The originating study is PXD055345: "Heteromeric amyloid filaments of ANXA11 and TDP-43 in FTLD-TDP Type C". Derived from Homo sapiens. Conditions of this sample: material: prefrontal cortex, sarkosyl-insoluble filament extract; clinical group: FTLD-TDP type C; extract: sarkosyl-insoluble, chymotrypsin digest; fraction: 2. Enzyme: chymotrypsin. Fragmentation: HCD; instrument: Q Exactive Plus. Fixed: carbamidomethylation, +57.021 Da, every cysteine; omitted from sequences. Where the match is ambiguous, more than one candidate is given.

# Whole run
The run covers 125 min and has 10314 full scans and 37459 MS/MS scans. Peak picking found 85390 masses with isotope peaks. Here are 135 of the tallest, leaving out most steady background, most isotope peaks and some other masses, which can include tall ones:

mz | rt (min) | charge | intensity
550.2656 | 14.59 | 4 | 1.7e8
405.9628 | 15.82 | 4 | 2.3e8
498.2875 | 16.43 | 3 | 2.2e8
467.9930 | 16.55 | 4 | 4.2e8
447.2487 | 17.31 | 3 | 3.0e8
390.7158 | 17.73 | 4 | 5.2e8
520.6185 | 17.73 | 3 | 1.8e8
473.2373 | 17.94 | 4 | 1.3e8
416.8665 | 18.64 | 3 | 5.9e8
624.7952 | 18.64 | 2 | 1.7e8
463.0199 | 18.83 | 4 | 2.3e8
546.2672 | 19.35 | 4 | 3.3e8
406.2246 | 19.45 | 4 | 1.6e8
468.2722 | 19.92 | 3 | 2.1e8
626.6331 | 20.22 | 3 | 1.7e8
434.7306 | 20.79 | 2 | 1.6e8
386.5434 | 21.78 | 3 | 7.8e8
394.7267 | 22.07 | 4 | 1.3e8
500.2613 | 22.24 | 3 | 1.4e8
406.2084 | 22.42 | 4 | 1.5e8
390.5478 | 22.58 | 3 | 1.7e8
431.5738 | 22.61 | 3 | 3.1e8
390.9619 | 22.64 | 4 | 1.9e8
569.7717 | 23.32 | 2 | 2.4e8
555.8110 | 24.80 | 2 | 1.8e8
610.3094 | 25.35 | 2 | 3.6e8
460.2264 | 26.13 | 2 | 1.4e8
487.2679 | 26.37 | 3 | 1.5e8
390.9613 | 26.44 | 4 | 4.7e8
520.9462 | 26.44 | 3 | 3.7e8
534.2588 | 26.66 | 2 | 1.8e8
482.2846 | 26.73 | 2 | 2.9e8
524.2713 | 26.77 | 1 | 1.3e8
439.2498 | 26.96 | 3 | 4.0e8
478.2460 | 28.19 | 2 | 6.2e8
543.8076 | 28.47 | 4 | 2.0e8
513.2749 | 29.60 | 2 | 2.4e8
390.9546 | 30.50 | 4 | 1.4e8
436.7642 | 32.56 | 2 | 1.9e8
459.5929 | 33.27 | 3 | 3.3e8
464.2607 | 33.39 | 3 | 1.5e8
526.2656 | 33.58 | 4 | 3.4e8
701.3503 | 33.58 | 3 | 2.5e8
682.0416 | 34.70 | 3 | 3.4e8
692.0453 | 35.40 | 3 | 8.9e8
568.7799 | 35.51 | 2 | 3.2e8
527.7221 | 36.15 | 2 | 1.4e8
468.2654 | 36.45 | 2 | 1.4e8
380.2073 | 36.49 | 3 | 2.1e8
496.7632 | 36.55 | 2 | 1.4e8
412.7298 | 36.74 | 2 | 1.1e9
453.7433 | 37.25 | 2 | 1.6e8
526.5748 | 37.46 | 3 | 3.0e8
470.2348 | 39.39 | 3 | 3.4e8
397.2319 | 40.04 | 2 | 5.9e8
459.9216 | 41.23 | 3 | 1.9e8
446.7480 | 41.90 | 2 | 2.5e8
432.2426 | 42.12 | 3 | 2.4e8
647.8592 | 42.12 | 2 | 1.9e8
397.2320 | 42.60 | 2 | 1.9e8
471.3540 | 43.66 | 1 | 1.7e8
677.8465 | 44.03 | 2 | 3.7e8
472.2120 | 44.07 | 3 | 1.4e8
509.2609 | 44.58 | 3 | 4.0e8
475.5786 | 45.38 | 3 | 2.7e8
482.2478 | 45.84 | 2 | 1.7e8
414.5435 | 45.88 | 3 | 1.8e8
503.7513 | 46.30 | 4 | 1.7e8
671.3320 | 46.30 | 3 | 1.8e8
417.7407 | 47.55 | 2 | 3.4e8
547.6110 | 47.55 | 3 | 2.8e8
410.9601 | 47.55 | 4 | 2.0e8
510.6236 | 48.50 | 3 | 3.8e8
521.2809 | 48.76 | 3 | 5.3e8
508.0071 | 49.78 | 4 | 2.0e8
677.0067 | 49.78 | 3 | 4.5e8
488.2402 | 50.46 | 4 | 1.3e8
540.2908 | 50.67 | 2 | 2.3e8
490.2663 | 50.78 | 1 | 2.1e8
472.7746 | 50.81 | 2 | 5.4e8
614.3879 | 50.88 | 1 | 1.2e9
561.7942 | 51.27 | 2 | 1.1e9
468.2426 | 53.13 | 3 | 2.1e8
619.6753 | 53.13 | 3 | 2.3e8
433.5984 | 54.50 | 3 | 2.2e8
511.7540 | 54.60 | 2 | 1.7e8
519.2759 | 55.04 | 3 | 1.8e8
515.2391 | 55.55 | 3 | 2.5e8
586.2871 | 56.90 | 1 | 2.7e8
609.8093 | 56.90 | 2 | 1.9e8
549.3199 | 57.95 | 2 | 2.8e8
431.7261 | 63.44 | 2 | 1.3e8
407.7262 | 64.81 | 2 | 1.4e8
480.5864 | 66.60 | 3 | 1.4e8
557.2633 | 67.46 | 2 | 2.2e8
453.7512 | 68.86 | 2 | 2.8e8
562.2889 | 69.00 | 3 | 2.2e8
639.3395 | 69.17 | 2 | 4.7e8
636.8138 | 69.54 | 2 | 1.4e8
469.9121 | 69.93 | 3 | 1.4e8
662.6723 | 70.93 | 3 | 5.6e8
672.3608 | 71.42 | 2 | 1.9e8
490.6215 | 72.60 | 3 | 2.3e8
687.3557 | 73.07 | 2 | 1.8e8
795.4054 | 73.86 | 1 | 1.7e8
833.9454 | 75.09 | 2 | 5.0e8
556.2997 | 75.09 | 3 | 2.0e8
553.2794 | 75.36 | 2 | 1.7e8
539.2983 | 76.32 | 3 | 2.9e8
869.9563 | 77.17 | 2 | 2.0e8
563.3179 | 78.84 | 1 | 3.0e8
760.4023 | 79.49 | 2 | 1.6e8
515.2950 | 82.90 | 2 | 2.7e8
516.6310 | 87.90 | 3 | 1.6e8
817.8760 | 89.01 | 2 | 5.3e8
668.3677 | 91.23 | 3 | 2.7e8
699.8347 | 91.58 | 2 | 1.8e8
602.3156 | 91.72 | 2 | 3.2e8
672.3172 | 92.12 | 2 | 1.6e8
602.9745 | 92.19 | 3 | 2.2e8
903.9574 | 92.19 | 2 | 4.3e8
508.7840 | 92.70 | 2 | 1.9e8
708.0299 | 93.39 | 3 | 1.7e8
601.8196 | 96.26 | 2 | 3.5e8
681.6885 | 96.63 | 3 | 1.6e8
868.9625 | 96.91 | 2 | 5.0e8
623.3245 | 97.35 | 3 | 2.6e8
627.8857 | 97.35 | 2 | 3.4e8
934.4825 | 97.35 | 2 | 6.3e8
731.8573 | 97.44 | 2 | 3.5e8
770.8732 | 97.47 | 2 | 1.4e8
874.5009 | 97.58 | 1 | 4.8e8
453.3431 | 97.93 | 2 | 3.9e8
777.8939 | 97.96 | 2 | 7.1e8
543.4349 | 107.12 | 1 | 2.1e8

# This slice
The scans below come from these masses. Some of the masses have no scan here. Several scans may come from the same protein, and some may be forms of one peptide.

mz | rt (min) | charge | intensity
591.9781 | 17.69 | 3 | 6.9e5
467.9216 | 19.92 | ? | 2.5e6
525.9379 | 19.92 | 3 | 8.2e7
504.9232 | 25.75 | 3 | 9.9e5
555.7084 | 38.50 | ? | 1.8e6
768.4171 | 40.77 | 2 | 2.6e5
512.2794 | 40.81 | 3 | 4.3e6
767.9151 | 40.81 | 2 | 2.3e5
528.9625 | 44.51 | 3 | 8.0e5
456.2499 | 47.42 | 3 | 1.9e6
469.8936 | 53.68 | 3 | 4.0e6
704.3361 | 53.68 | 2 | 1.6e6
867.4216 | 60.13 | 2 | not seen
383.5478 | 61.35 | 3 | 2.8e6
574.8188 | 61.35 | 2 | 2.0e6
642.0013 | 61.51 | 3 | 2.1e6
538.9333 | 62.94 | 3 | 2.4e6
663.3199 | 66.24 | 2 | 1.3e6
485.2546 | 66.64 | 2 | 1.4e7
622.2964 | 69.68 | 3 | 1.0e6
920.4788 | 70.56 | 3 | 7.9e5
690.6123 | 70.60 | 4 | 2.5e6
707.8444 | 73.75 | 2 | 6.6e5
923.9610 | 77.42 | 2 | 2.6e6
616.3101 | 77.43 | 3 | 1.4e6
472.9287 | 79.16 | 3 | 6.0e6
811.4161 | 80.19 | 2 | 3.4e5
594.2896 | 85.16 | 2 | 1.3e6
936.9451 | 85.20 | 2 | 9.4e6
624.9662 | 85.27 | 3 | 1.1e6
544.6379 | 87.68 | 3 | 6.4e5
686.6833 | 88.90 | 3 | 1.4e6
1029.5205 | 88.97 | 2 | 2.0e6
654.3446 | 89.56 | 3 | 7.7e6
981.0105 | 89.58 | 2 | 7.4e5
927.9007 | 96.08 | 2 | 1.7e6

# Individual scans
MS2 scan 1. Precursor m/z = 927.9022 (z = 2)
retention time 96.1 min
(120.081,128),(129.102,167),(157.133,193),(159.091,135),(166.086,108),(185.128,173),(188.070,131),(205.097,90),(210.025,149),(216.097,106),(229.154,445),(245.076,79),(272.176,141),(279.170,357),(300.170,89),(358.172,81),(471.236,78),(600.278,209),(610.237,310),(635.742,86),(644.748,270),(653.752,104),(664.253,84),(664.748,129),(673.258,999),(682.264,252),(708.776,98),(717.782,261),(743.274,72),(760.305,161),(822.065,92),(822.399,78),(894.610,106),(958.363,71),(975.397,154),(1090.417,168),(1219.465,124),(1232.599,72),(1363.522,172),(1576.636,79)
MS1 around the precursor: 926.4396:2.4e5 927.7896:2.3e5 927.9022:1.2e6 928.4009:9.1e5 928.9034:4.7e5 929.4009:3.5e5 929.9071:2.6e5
Peak assignments: imm. F 120.081; imm. W 159.091; y1 166.086; internal SGA 216.097; a2 272.176; y2 279.170; b2 300.170; b4 471.236; b5 600.278; b6-NH3 743.274; b6 760.305; b8-NH3 958.363; b8 975.397; b9 1090.417; b10 1219.465; b12 1363.522; b15 1576.636
Candidate peptides:
- WLGNECSQDESGAAAIF (almost certain)

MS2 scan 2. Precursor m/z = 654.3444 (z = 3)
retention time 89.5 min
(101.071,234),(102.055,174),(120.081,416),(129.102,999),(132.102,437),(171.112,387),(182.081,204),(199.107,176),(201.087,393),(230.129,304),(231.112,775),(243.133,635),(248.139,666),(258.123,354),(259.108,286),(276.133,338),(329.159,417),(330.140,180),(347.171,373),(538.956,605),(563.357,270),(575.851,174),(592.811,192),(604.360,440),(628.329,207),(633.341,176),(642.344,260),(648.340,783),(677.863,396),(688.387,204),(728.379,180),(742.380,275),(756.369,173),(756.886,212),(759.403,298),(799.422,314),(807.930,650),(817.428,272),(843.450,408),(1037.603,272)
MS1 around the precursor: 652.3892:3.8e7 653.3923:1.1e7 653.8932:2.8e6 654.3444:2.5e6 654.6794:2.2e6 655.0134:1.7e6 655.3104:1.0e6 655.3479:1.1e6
Peak assignments: a1 101.071; imm. E 102.055; imm. F 120.081; y1 132.102; internal VA 171.112; internal PT 199.107; internal AE 201.087; y2-H2O 243.133; a2 248.139; b2-H2O 258.123; b2-NH3 259.108; b2 276.133; b3-H2O 329.159; b3 347.171; y14^3 538.956; precursor-H2O^3 648.340; y6 688.387; b7-H2O 756.369; b13-H2O^2 756.886; y13^2 759.403; y7-H2O 799.422; y14^2 807.930; y7 817.428; y15^2 843.450
Candidate peptides:
- QFAPTQTKELEEKVAEL (highly likely)

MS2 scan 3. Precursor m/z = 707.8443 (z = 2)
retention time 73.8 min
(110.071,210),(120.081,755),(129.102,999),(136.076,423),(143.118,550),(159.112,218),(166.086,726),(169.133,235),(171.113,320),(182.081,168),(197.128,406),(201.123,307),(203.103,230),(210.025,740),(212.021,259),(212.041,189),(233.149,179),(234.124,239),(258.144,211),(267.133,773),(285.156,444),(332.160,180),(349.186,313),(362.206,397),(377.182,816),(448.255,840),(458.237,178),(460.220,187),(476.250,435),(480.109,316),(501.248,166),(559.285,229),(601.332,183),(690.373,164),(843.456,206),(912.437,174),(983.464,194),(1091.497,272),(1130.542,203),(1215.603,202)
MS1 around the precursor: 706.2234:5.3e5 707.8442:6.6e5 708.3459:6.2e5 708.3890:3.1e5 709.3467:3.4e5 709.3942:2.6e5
Peak assignments: imm. F 120.081; a2 143.118; y1 166.086; b2 171.113; y2 267.133; b3 285.156; y8 912.437; y9 983.464; y10 1130.542
Candidate peptides:
- GLNFASKEEATTF (almost certain)

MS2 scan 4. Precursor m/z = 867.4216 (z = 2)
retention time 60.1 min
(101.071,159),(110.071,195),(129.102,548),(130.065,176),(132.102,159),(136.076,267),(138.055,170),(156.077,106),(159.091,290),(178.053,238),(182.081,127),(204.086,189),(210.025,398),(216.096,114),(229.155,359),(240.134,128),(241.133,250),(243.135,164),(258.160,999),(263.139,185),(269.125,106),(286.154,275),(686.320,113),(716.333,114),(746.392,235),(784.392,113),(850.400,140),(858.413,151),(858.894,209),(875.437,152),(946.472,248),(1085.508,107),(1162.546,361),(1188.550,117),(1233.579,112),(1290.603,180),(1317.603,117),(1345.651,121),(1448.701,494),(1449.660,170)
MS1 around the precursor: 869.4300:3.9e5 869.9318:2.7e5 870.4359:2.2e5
Peak assignments: imm. Q 101.071; y1 132.102; imm. W 159.091; internal GTG 216.096; y2-H2O 243.135; a2 258.160; b2 286.154; y15-NH3^2 716.333; y7 746.392; precursor-H2O^2 858.413; precursor-NH3^2 858.894; y8 875.437; y9 946.472; y11 1162.546; y12 1233.579; y13 1290.603; b14 1345.651; y15 1448.701
Candidate peptides:
- WVGTGASEAEKTGAQEL (almost certain)

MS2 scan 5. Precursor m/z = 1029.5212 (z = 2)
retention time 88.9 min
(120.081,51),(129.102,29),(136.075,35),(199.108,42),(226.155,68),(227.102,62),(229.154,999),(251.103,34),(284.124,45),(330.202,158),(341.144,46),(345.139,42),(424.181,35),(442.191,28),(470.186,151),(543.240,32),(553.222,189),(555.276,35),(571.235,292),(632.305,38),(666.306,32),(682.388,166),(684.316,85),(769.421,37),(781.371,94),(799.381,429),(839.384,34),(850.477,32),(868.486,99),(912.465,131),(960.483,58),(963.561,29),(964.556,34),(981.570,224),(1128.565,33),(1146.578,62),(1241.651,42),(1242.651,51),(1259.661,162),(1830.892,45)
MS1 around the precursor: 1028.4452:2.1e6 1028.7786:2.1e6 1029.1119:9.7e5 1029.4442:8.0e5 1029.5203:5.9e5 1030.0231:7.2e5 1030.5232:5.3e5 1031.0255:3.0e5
Peak assignments: imm. Y 136.075; internal TP 199.108; internal PK 226.155; internal PE 227.102; y2 229.154; a2 251.103; internal PEG 284.124; y3 330.202; internal PEGG 341.144; internal GGET 345.139; internal PEGGE 470.186; y6-H2O 555.276; internal PEGGET 571.235; b5 632.305; internal PKQTQV 682.388; y7-H2O 684.316; y8-H2O 781.371; y8 799.381; y9 912.465; b8 960.483; b10-H2O 1128.565; b10 1146.578; b11-H2O 1241.651; b11-H2O+i 1242.651; b11 1259.661
Candidate peptides:
- DYPKQTQVSVLPEGGETPL (highly likely)

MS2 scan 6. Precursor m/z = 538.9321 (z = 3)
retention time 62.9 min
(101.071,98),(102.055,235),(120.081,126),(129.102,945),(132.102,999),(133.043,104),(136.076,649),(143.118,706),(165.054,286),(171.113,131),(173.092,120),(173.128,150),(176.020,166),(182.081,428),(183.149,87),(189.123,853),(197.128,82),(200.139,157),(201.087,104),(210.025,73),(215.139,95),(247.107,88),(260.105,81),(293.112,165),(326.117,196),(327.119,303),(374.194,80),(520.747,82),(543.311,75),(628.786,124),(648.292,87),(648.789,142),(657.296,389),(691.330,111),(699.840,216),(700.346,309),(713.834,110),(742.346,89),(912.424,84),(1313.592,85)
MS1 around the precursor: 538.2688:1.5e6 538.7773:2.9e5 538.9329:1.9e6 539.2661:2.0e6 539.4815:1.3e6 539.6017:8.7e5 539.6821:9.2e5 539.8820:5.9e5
Peak assignments: imm. Q 101.071; y1 132.102; y2-H2O 171.113; y2 189.123; b8^2 520.747; b10^2 628.786; b11-H2O^2 648.292; b11-NH3^2 648.789; b11^2 657.296; b5 700.346; b12^2 713.834; b13^2 742.346; b7 912.424; b11 1313.592
Candidate peptides:
- KNWRDPDQTDGLGL (almost certain)

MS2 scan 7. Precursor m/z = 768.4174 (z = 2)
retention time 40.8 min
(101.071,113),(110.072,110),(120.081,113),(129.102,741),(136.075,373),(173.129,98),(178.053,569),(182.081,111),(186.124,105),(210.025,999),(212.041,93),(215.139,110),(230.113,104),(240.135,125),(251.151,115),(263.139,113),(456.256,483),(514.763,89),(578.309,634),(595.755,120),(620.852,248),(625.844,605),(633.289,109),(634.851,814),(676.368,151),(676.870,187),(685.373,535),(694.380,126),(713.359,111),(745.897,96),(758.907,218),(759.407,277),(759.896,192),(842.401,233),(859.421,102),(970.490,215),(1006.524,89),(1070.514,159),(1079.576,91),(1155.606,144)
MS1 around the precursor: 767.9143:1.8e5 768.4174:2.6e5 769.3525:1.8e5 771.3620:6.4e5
Peak assignments: imm. Q 101.071; imm. F 120.081; internal KG 186.124; internal IT 215.139; b4 456.256; b10^2 578.309; b11-H2O^2 625.844; b11^2 634.851; b12-H2O^2 676.368; b12-NH3^2 676.870; b12^2 685.373; b6 713.359; precursor-H2O^2 758.907; precursor-NH3^2 759.407; b7 842.401; b8 970.490; y9 1079.576; b10 1155.606
Candidate peptides:
- RAIDQEEKGKITF as its M+1 isotope (almost certain)

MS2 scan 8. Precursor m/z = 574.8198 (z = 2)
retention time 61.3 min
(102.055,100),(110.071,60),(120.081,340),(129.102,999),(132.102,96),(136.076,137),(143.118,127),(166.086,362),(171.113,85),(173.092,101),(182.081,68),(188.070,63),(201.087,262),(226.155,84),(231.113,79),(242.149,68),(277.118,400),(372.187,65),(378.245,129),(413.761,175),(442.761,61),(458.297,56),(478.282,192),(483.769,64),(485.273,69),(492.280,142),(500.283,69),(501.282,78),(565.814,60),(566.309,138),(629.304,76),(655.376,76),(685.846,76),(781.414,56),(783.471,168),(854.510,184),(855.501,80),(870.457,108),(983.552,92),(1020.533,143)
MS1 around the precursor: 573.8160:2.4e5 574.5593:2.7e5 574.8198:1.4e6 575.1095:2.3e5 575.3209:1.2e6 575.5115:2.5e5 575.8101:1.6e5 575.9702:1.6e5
Peak assignments: imm. E 102.055; imm. F 120.081; y1 166.086; internal GIA 242.149; y2-H2O 277.118; b4 372.187; b10-NH3^2 483.769; b10^2 492.280; b5 500.283; precursor-H2O^2 565.814; precursor-NH3^2 566.309; b8 783.471; b9 854.510; b10 983.552; y10 1020.533
Candidate peptides:
- KGGEKIGIAEF (almost certain)

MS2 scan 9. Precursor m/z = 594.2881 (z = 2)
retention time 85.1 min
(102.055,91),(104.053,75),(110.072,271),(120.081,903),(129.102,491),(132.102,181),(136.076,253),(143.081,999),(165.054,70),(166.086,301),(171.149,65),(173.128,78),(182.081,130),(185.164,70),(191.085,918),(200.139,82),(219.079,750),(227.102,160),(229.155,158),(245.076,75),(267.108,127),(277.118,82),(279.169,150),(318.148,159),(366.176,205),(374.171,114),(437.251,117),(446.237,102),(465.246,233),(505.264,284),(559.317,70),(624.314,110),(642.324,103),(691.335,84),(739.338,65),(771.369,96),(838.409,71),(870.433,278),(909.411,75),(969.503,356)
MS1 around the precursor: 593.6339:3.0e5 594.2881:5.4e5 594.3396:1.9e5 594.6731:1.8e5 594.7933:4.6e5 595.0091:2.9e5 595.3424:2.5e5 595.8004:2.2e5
Peak assignments: imm. E 102.055; imm. M 104.053; imm. H 110.072; imm. F 120.081; y1 132.102; a2 191.085; b2 219.079; internal PE 227.102; internal EH 267.108; internal EF 277.118; y2 279.169; b3 318.148; internal VEH 366.176; internal PEF 374.171; internal VVEH 465.246; y4 505.264; y5-H2O 624.314; y5 642.324; y6 771.369; y7 870.433; b8 909.411; y8 969.503
Candidate peptides:
- SMVVEHPEFL (highly likely)

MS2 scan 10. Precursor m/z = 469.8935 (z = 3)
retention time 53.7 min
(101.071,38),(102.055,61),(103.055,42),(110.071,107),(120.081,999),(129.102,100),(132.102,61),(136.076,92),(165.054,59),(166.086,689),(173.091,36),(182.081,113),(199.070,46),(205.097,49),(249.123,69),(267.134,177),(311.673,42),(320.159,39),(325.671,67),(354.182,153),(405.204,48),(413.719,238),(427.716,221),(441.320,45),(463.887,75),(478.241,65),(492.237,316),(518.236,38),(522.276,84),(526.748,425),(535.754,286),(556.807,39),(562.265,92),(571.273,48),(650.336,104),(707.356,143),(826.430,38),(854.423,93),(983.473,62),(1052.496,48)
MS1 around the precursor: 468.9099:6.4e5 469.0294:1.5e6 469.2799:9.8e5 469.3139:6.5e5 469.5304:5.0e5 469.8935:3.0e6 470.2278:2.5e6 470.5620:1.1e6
Peak assignments: imm. Q 101.071; imm. E 102.055; imm. H 110.071; imm. F 120.081; y1 166.086; internal AT 173.091; internal GF 205.097; y2-H2O 249.123; y2 267.134; y3-H2O 320.159; b5^2 325.671; b6^2 354.182; b7^2 427.716; precursor-H2O^3 463.887; b8^2 492.237; b4 522.276; b9-H2O^2 526.748; b9^2 535.754; b10-H2O^2 562.265; b10^2 571.273; b5 650.336; b6 707.356; a7 826.430; b7 854.423; b8 983.473; b9-H2O 1052.496
Candidate peptides:
- HREVQGFESATF (almost certain)

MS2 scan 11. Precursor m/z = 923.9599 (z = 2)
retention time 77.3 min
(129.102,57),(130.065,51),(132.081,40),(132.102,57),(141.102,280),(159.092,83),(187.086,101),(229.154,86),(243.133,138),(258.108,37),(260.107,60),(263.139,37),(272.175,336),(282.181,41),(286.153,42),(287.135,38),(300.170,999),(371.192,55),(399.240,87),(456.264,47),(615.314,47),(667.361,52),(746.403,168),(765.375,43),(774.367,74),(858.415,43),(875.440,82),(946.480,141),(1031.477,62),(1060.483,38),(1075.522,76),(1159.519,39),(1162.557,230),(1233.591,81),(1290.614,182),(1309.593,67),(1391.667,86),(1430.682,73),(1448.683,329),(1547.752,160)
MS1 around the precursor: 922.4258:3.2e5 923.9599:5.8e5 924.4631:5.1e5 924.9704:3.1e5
Relative to scan 4, the neutral mass is about 113.08 Da heavier. Recurring here: that scan's y1, y7, y8, y9, y11, y12, y13 and y15. Shifted by that mass: that scan's b2 to 399.240 (b3 here).
Peak assignments: y1 132.102; imm. W 159.092; y2-H2O 243.133; internal QE 258.108; a2 272.175; internal WV 286.153; internal GTGA 287.135; b2 300.170; y3-H2O 371.192; b3 399.240; b4 456.264; b12^2 615.314; b7-H2O 667.361; y7 746.403; y16-H2O^2 765.375; b17^2 858.415; y8 875.440; y9 946.480; y10 1075.522; y11 1162.557; y12 1233.591; y13 1290.614; y14 1391.667; y15-H2O 1430.682; y15 1448.683; y16 1547.752
Candidate peptides:
- LWVGTGASEAEKTGAQEL (almost certain)

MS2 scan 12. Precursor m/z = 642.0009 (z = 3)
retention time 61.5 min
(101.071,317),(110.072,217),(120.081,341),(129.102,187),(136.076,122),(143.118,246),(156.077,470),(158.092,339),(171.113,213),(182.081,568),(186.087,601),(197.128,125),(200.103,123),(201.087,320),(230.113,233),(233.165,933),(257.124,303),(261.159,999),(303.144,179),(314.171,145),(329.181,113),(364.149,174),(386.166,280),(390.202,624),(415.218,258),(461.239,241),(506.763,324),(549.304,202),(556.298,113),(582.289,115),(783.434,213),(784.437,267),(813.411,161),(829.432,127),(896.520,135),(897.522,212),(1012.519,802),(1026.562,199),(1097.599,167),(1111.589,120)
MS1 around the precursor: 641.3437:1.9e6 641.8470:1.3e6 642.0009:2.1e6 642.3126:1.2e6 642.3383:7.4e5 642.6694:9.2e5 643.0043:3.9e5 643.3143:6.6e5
Peak assignments: imm. Q 101.071; imm. H 110.072; imm. F 120.081; a2 143.118; b2 171.113; internal AQG 257.124; y2 303.144; internal VTQ 329.181; internal AQGE 386.166; y9^2 506.763; y10^2 556.298; internal PDAQAV 582.289; b8 813.411; y9 1012.519; y10 1111.589
Candidate peptides:
- VAQGEVTQVPDAQAVKHF (about even)

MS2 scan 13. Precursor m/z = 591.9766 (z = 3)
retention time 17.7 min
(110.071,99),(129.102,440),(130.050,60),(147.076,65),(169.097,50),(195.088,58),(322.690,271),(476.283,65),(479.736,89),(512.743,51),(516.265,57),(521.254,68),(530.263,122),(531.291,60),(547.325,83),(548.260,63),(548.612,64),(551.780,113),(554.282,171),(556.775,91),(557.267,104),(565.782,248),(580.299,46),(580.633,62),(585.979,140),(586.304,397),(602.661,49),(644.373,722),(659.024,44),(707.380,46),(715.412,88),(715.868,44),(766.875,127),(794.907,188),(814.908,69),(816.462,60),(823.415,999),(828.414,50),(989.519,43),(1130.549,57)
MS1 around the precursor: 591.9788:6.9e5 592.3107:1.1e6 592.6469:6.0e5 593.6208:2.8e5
Peak assignments: b2-NH3 169.097; y6^2 322.690; y4 476.283; b10^2 479.736; b11-H2O^2 521.254; b11^2 530.263; y5 547.325; b12-H2O^2 556.775; b12-NH3^2 557.267; b12^2 565.782; precursor-H2O^3 585.979; precursor-NH3^3 586.304; y6 644.373; y7 715.412; y14^2 715.868; y16^2 794.907; y17-NH3^2 814.908; y8 816.462; y17^2 823.415; b12 1130.549
Candidate peptides:
- KGGTSREGGQTAPASTRL (highly likely)

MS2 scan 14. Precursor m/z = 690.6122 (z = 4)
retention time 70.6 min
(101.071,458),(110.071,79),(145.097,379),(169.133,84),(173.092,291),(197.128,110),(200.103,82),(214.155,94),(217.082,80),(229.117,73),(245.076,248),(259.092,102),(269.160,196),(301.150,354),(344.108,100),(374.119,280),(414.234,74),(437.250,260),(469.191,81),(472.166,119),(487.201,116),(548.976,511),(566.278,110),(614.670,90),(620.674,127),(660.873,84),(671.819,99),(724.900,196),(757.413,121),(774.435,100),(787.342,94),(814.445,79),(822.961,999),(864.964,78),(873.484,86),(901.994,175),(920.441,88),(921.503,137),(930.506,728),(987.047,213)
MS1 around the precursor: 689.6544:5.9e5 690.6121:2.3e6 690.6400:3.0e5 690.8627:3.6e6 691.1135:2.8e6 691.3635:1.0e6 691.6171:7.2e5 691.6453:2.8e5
Peak assignments: imm. Q 101.071; imm. H 110.071; a2 145.097; internal PV-CO 169.133; b2 173.092; internal PV 197.128; internal AQ 200.103; internal DE-CO 217.082; internal LD 229.117; internal DE 245.076; internal EE 259.092; y2 269.160; b3 301.150; internal DEE 374.119; b4 414.234; y4 437.250; internal LDEE 487.201; y15^3 548.976; y18^3 620.674; y12^2 660.873; y13^2 724.900; y14^2 774.435; b7 787.342; y15-NH3^2 814.445; y15^2 822.961; y16-NH3^2 864.964; y16^2 873.484; y17^2 901.994; y18-H2O^2 921.503; y18^2 930.506; y19^2 987.047
Candidate peptides:
- TAQLDEELGGTPVQSRVVQGKEPAHL (almost certain)

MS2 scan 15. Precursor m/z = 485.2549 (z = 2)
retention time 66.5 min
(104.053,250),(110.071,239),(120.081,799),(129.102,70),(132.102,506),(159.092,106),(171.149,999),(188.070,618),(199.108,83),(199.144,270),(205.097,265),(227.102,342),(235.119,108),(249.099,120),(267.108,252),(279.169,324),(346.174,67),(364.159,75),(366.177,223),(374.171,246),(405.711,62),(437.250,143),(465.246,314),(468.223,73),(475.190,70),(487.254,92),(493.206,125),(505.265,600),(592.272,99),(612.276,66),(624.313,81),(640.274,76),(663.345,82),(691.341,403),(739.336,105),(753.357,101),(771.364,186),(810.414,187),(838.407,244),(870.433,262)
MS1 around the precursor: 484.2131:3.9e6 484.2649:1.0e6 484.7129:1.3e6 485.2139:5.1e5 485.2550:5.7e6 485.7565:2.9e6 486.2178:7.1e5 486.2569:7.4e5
Against scan 9, this peptide measures about 218.07 Da lighter. Recurring here: scan 9's y1, y2, y4, y6 and y7. Moved by the same mass: that scan's b8 to 691.341 (b6 here).
Peak assignments: imm. H 110.071; imm. F 120.081; y1 132.102; a2 171.149; internal PE-CO 199.108; b2 199.144; internal PE 227.102; internal HP 235.119; internal EH-H2O 249.099; internal EH 267.108; y2 279.169; b6^2 346.174; internal EHP 364.159; internal VEH 366.177; internal PEF 374.171; a4 437.250; b4 465.246; y4-H2O 487.254; internal EHPE 493.206; y4 505.265; y5-H2O 624.313; a6 663.345; b6 691.341; y6-H2O 753.357; y6 771.364; a7 810.414; b7 838.407; y7 870.433
Candidate peptides:
- VVEHPEFL (almost certain)

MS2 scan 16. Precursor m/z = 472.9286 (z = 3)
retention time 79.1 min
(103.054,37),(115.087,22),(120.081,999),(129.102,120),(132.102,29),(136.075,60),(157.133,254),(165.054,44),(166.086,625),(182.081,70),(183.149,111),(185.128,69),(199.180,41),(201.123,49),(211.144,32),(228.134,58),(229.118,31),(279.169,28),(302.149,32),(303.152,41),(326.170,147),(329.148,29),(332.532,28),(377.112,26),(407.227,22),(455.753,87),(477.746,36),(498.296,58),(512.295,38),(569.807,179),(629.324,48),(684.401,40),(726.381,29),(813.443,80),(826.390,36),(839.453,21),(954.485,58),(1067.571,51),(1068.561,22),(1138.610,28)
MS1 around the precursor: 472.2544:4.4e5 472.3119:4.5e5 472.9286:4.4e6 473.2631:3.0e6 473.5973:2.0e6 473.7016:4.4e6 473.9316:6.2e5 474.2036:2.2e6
Peak assignments: imm. F 120.081; a2 157.133; y1 166.086; internal PI-CO 183.149; b2 185.128; internal ID-CO 201.123; internal PI 211.144; internal ID 229.118; y2 279.169; internal PID 326.170; b7^2 407.227; b8^2 455.753; b9^2 512.295; b10^2 569.807; b6 684.401; b7 813.443; b10 1138.610
Candidate peptides:
- AIKKQDEPIDLF (almost certain)

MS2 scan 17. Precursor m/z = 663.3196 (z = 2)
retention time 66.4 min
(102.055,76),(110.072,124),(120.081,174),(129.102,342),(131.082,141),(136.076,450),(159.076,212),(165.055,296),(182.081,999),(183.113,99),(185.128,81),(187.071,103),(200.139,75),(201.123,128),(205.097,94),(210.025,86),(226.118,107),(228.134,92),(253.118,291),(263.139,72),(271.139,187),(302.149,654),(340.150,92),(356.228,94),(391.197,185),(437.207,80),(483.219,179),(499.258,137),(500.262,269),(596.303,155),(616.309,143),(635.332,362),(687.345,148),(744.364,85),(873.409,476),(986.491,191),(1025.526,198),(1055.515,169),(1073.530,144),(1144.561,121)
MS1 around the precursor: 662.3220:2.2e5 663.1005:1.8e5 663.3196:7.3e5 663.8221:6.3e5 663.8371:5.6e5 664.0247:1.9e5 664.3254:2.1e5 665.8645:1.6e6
Peak assignments: imm. E 102.055; imm. F 120.081; internal SA-CO 131.082; imm. Y 136.076; internal SA 159.076; y1 182.081; internal IS-H2O 183.113; internal GE 187.071; internal IS 201.123; b2-H2O 226.118; y2 253.118; internal FPG 302.149; y3 340.150; b3 391.197; b9^2 437.207; internal PGAAGE 483.219; b6 616.309; b7 687.345; b8 744.364; b9 873.409; b10 986.491; b11-H2O 1055.515; b11 1073.530; b12 1144.561
Candidate peptides:
- KDFPGAAGEISAY (almost certain)

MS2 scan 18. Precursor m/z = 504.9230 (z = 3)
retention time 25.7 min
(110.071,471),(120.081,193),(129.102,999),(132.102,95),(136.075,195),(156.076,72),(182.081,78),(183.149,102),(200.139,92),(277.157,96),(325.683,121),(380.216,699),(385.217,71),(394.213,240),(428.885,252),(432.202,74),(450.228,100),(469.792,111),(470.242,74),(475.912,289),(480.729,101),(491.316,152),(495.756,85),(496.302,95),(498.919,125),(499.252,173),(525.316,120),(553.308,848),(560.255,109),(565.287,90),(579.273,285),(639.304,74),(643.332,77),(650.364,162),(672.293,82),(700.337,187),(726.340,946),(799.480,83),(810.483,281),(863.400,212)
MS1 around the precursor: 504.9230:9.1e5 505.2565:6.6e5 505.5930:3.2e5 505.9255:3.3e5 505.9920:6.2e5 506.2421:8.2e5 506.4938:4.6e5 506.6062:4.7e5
Peak assignments: imm. H 110.071; imm. F 120.081; b5^2 277.157; b6^2 325.683; b3 385.217; b7^2 394.213; y11^3 428.885; y7^2 432.202; y4 450.228; y8^2 480.729; precursor-H2O^3 498.919; precursor-NH3^3 499.252; a5 525.316; b5 553.308; y5 579.273; b6 650.364; y12^2 700.337; y6 726.340; y7 863.400
Candidate peptides:
- IDRPAPHFERTSS (almost certain)

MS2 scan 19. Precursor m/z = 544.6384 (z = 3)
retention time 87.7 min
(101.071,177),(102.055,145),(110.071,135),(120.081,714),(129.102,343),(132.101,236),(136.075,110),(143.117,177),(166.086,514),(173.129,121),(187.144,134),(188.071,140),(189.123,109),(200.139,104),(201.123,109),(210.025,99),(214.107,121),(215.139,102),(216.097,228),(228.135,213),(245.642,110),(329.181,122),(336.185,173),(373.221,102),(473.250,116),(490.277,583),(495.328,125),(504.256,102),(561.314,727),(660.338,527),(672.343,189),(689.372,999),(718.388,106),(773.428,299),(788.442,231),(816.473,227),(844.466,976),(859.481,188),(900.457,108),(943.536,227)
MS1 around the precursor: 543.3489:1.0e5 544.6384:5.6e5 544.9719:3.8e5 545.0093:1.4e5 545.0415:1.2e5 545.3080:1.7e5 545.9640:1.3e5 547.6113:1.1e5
Peak assignments: imm. Q 101.071; imm. E 102.055; b2-NH3^2 120.081; y1 166.086; internal VQ-CO 200.139; internal VQ 228.135; y4^2 245.642; y4-NH3 473.250; y4 490.277; y5 561.314; y6-NH3 672.343; y6 689.372; b6 773.428; y7 788.442; a7 816.473; b7 844.466; y8 859.481; b8 943.536
Candidate peptides:
- VRFQELAVQAPRAF (almost certain)

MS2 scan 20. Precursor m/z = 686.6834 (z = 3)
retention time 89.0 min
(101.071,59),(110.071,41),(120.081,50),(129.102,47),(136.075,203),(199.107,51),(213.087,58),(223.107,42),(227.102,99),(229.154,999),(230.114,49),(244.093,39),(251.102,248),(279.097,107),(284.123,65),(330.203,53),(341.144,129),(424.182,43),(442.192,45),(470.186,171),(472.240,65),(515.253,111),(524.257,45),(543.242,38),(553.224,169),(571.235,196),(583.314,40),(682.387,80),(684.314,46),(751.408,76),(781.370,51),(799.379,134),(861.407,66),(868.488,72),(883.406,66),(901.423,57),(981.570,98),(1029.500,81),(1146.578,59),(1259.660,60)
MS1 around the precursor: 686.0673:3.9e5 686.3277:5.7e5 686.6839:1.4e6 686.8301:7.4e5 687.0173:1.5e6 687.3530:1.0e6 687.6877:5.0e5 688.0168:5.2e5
Same neutral mass as scan 5, at another charge and at about the same time. Shared peaks include scan 5's b10, b11, y2, y3 and y8.
Peak assignments: imm. Q 101.071; imm. Y 136.075; internal TP 199.107; internal PE 227.102; y2 229.154; internal QT 230.114; internal EGG 244.093; a2 251.102; b2 279.097; internal PEG 284.123; y3 330.203; internal PEGG 341.144; internal PEGGE 470.186; b9-H2O^2 515.253; b9^2 524.257; internal PEGGET 571.235; internal PKQTQV 682.387; y7-H2O 684.314; y8-H2O 781.370; y8 799.379; b7 861.407; b9-H2O 1029.500; b10 1146.578; b11 1259.660
Candidate peptides:
- DYPKQTQVSVLPEGGETPL (highly likely)

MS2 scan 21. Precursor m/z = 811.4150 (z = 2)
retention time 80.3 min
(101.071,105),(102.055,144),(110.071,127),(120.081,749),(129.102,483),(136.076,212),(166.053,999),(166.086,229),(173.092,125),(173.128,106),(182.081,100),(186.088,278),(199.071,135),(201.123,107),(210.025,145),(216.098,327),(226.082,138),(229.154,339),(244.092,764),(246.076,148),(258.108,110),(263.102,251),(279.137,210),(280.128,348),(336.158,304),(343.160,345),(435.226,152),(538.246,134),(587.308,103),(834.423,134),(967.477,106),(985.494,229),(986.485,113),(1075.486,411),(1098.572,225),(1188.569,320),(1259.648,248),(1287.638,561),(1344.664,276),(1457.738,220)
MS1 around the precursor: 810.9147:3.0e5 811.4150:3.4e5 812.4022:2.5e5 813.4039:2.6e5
Peak assignments: imm. Q 101.071; imm. E 102.055; imm. F 120.081; y1 166.086; a2 216.098; b2-H2O 226.082; b2 244.092; y2-NH3 263.102; y2 280.128; b3 343.160; b9-H2O 967.477; b9 985.494; b10 1098.572
Candidate peptides:
- NEVDGQTKLITAANF as its M+1 isotope (highly likely)

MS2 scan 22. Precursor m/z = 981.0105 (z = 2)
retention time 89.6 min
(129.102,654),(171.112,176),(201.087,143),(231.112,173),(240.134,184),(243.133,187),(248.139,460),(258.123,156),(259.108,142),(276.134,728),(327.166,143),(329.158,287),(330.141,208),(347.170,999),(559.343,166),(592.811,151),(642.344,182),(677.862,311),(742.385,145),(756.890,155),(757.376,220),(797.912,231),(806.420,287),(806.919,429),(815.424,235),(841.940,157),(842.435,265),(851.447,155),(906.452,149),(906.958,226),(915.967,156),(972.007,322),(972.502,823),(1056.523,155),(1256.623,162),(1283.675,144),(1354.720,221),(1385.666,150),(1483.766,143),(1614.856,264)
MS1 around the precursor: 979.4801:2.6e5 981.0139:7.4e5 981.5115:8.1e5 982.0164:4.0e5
Peak assignments: internal VA 171.112; internal AE 201.087; y2-H2O 243.133; a2 248.139; b2-H2O 258.123; b2-NH3 259.108; b2 276.134; internal PTQ 327.166; b3-H2O 329.158; b3-NH3 330.141; b3 347.170; y5 559.343; b13-H2O^2 756.890; b13-NH3^2 757.376; b14-H2O^2 806.420; b14-NH3^2 806.919; b14^2 815.424; b15-H2O^2 841.940; b15-NH3^2 842.435; b16-H2O^2 906.452; b16-NH3^2 906.958; precursor-H2O^2 972.007; precursor-NH3^2 972.502; b11-NH3 1256.623; b12-NH3 1385.666; y14 1614.856
Candidate peptides:
- QFAPTQTKELEEKVAEL (highly likely)

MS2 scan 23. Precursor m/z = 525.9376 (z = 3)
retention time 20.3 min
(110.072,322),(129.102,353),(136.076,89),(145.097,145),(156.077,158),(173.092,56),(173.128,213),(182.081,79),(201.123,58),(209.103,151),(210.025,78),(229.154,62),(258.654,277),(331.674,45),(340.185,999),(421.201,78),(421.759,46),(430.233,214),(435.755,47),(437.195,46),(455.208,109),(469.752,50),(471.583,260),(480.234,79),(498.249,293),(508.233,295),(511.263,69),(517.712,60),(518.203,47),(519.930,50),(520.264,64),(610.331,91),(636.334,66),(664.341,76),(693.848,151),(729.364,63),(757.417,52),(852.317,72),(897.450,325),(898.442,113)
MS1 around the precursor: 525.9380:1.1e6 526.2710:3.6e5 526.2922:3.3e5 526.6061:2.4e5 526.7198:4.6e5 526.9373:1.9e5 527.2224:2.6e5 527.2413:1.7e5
Peak assignments: no assignments
Candidate peptides: not identified

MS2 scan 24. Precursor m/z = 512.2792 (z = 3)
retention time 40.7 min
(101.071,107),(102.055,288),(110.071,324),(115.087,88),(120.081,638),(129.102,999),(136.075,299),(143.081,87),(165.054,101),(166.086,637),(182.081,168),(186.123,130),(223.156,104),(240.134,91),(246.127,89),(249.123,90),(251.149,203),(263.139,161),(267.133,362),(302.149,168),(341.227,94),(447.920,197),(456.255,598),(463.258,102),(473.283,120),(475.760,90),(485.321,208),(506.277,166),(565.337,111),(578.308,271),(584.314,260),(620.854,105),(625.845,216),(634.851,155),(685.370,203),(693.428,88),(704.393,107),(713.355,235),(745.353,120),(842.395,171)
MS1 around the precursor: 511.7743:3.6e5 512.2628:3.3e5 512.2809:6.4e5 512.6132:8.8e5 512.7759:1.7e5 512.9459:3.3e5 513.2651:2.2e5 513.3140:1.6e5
Peak assignments: imm. Q 101.071; imm. E 102.055; imm. F 120.081; y1 166.086; internal KG 186.123; y2-H2O 249.123; y2 267.133; b3 341.227; b4 456.255; precursor-H2O^3 506.277; y5 565.337; b10^2 578.308; b5 584.314; b11-H2O^2 625.845; b11^2 634.851; b12^2 685.370; y6 693.428; b6 713.355; b7 842.395
Candidate peptides:
- RAIDQEEKGKITF (almost certain)

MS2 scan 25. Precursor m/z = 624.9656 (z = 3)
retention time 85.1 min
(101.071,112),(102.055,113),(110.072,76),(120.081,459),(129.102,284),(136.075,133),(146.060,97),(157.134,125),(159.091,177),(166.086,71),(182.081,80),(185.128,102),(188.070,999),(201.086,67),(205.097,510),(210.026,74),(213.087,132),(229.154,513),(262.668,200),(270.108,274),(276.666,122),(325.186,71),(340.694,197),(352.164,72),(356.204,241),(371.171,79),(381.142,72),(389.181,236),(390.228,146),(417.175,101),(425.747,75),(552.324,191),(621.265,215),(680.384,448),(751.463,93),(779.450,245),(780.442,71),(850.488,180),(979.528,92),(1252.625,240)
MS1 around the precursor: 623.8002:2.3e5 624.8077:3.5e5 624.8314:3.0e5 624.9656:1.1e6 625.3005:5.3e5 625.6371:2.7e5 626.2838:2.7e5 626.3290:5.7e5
Peak assignments: imm. Q 101.071; imm. E 102.055; imm. F 120.081; imm. W 159.091; internal AE 201.086; y1 205.097; internal PD 213.087; internal PDG 270.108; b5^2 276.666; internal QPV 325.186; b6^2 340.694; y2 352.164; b3 356.204; b7^2 390.228; internal PDGF 417.175; b8^2 425.747; b5 552.324; y5 621.265; b6 680.384; b7 779.450; b8 850.488; b9 979.528; b12 1252.625
Candidate peptides:
- RAQPVQVAEGSEPDGFW (almost certain)

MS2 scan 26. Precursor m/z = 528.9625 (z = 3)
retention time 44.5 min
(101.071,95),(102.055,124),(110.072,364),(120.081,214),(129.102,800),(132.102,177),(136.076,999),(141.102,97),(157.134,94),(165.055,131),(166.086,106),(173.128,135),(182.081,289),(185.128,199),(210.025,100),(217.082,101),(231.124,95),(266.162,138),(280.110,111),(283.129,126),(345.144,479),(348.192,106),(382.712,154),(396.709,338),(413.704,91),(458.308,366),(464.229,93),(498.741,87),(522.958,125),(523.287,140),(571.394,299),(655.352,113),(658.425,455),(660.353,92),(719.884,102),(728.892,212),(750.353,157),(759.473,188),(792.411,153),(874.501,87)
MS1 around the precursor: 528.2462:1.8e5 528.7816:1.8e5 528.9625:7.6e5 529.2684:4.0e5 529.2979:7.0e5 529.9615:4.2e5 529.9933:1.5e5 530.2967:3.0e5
Peak assignments: imm. E 102.055; imm. H 110.072; y1 132.102; b2 266.162; b7^2 413.704; y4 458.308; b8^2 464.229; b9-H2O^2 498.741; precursor-H2O^3 522.958; precursor-NH3^3 523.287; y5 571.394; y6 658.425; y12^2 660.353; y13-H2O^2 719.884; y13^2 728.892; y7 759.473; y8 874.501
Candidate peptides:
- KHKSETDTSLIRGL (almost certain)

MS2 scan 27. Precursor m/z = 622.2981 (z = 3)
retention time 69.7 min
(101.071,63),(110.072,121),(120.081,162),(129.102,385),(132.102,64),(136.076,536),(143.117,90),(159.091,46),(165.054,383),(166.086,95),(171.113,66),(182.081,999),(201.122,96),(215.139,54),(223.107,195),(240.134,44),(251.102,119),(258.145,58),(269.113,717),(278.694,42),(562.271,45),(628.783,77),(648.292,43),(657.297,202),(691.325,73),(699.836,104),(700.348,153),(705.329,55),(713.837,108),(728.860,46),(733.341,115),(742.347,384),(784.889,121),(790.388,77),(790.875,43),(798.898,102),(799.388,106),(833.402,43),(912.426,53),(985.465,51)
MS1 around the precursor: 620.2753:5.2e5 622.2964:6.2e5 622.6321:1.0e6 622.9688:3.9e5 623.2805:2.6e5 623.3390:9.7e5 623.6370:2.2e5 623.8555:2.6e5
Relative to scan 6, the neutral mass is about 250.10 Da heavier. The peaks in common include that scan's b5, b7, b10^2, b11^2, b12^2 and b13^2.
Peak assignments: imm. Q 101.071; imm. Y 136.076; internal GL-CO 143.117; imm. W 159.091; internal GL 171.113; y1 182.081; internal LS 201.122; internal GLS-H2O 240.134; y2-H2O 251.102; internal GLS 258.145; y2 269.113; b9-H2O^2 562.271; b10^2 628.783; b11-H2O^2 648.292; b11^2 657.297; b5 700.348; b12-NH3^2 705.329; b12^2 713.837; b13-H2O^2 733.341; b13^2 742.347; b14-NH3^2 790.388; b14^2 798.898; b15-H2O^2 833.402; b7 912.426
Candidate peptides:
- KNWRDPDQTDGLGLSY (almost certain)

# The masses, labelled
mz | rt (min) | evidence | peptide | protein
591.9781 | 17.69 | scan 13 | KGGTSREGGQTAPASTRL | GSN
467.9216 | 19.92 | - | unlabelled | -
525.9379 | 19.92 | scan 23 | unlabelled | -
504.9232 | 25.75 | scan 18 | IDRPAPHFERTSS | EPB41L2
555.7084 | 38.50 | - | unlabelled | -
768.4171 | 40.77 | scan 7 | RAIDQEEKGKITF as its M+1 isotope | LPCAT1
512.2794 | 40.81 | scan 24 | RAIDQEEKGKITF | LPCAT1
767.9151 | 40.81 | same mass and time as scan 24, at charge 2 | RAIDQEEKGKITF | LPCAT1
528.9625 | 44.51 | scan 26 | KHKSETDTSLIRGL | CCT6A
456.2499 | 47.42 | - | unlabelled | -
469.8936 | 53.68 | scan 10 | HREVQGFESATF | GSN
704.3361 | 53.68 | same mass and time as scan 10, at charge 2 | HREVQGFESATF | GSN
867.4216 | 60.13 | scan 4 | WVGTGASEAEKTGAQEL | GSN
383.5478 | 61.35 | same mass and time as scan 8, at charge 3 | KGGEKIGIAEF | LPCAT1
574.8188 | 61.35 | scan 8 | KGGEKIGIAEF | LPCAT1
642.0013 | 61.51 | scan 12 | VAQGEVTQVPDAQAVKHF (uncertain) | LGI3, if the peptide is right
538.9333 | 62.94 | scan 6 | KNWRDPDQTDGLGL | GSN
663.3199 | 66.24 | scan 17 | KDFPGAAGEISAY | EPB41L2
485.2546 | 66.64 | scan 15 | VVEHPEFL | GSN
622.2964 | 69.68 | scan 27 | KNWRDPDQTDGLGLSY | GSN
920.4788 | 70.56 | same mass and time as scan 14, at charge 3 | TAQLDEELGGTPVQSRVVQGKEPAHL | GSN
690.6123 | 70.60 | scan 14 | TAQLDEELGGTPVQSRVVQGKEPAHL | GSN
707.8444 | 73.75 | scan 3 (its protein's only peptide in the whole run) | GLNFASKEEATTF | EVL (rests on one peptide)
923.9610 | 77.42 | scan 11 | LWVGTGASEAEKTGAQEL | GSN
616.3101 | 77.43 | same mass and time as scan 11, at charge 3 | LWVGTGASEAEKTGAQEL | GSN
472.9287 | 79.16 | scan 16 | AIKKQDEPIDLF | CCT6A
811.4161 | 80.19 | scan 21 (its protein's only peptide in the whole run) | NEVDGQTKLITAANF as its M+1 isotope | WDR44 (rests on one peptide)
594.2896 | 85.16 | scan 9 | SMVVEHPEFL | GSN
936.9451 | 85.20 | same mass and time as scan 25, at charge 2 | RAQPVQVAEGSEPDGFW | GSN
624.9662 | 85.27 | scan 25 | RAQPVQVAEGSEPDGFW | GSN
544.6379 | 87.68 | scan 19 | VRFQELAVQAPRAF | LGI3
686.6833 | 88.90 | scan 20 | DYPKQTQVSVLPEGGETPL | GSN
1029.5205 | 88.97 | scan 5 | DYPKQTQVSVLPEGGETPL | GSN
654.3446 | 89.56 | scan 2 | QFAPTQTKELEEKVAEL | EPB41L2
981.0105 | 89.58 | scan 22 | QFAPTQTKELEEKVAEL | EPB41L2
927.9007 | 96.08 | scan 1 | WLGNECSQDESGAAAIF | GSN

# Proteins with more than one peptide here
- Scans 1, 4, 5, 6, 9, 10, 11, 13, 14, 15, 20, 25 and 27: 12 peptides of Gelsolin (GSN, P06396). These scans cover residues 51-60, 115-131, 146-157, 370-388, 394-409, 510-535, 548-565, 604-621 and 626-642 of its 782 residues.
- Scans 2, 17, 18 and 22: 3 peptides of Band 4.1-like protein 2 (EPB41L2, O43491). These scans cover residues 362-378, 532-544 and 565-577 of its 1005 residues.
- Scans 7, 8 and 24: 2 peptides of Lysophosphatidylcholine acyltransferase 1 (LPCAT1, Q8NF37). These scans cover residues 362-372 and 461-473 of its 534 residues.
- Scans 16 and 26: 2 peptides of T-complex protein 1 subunit zeta (CCT6A, P40227). These scans cover residues 178-189 and 197-210 of its 531 residues.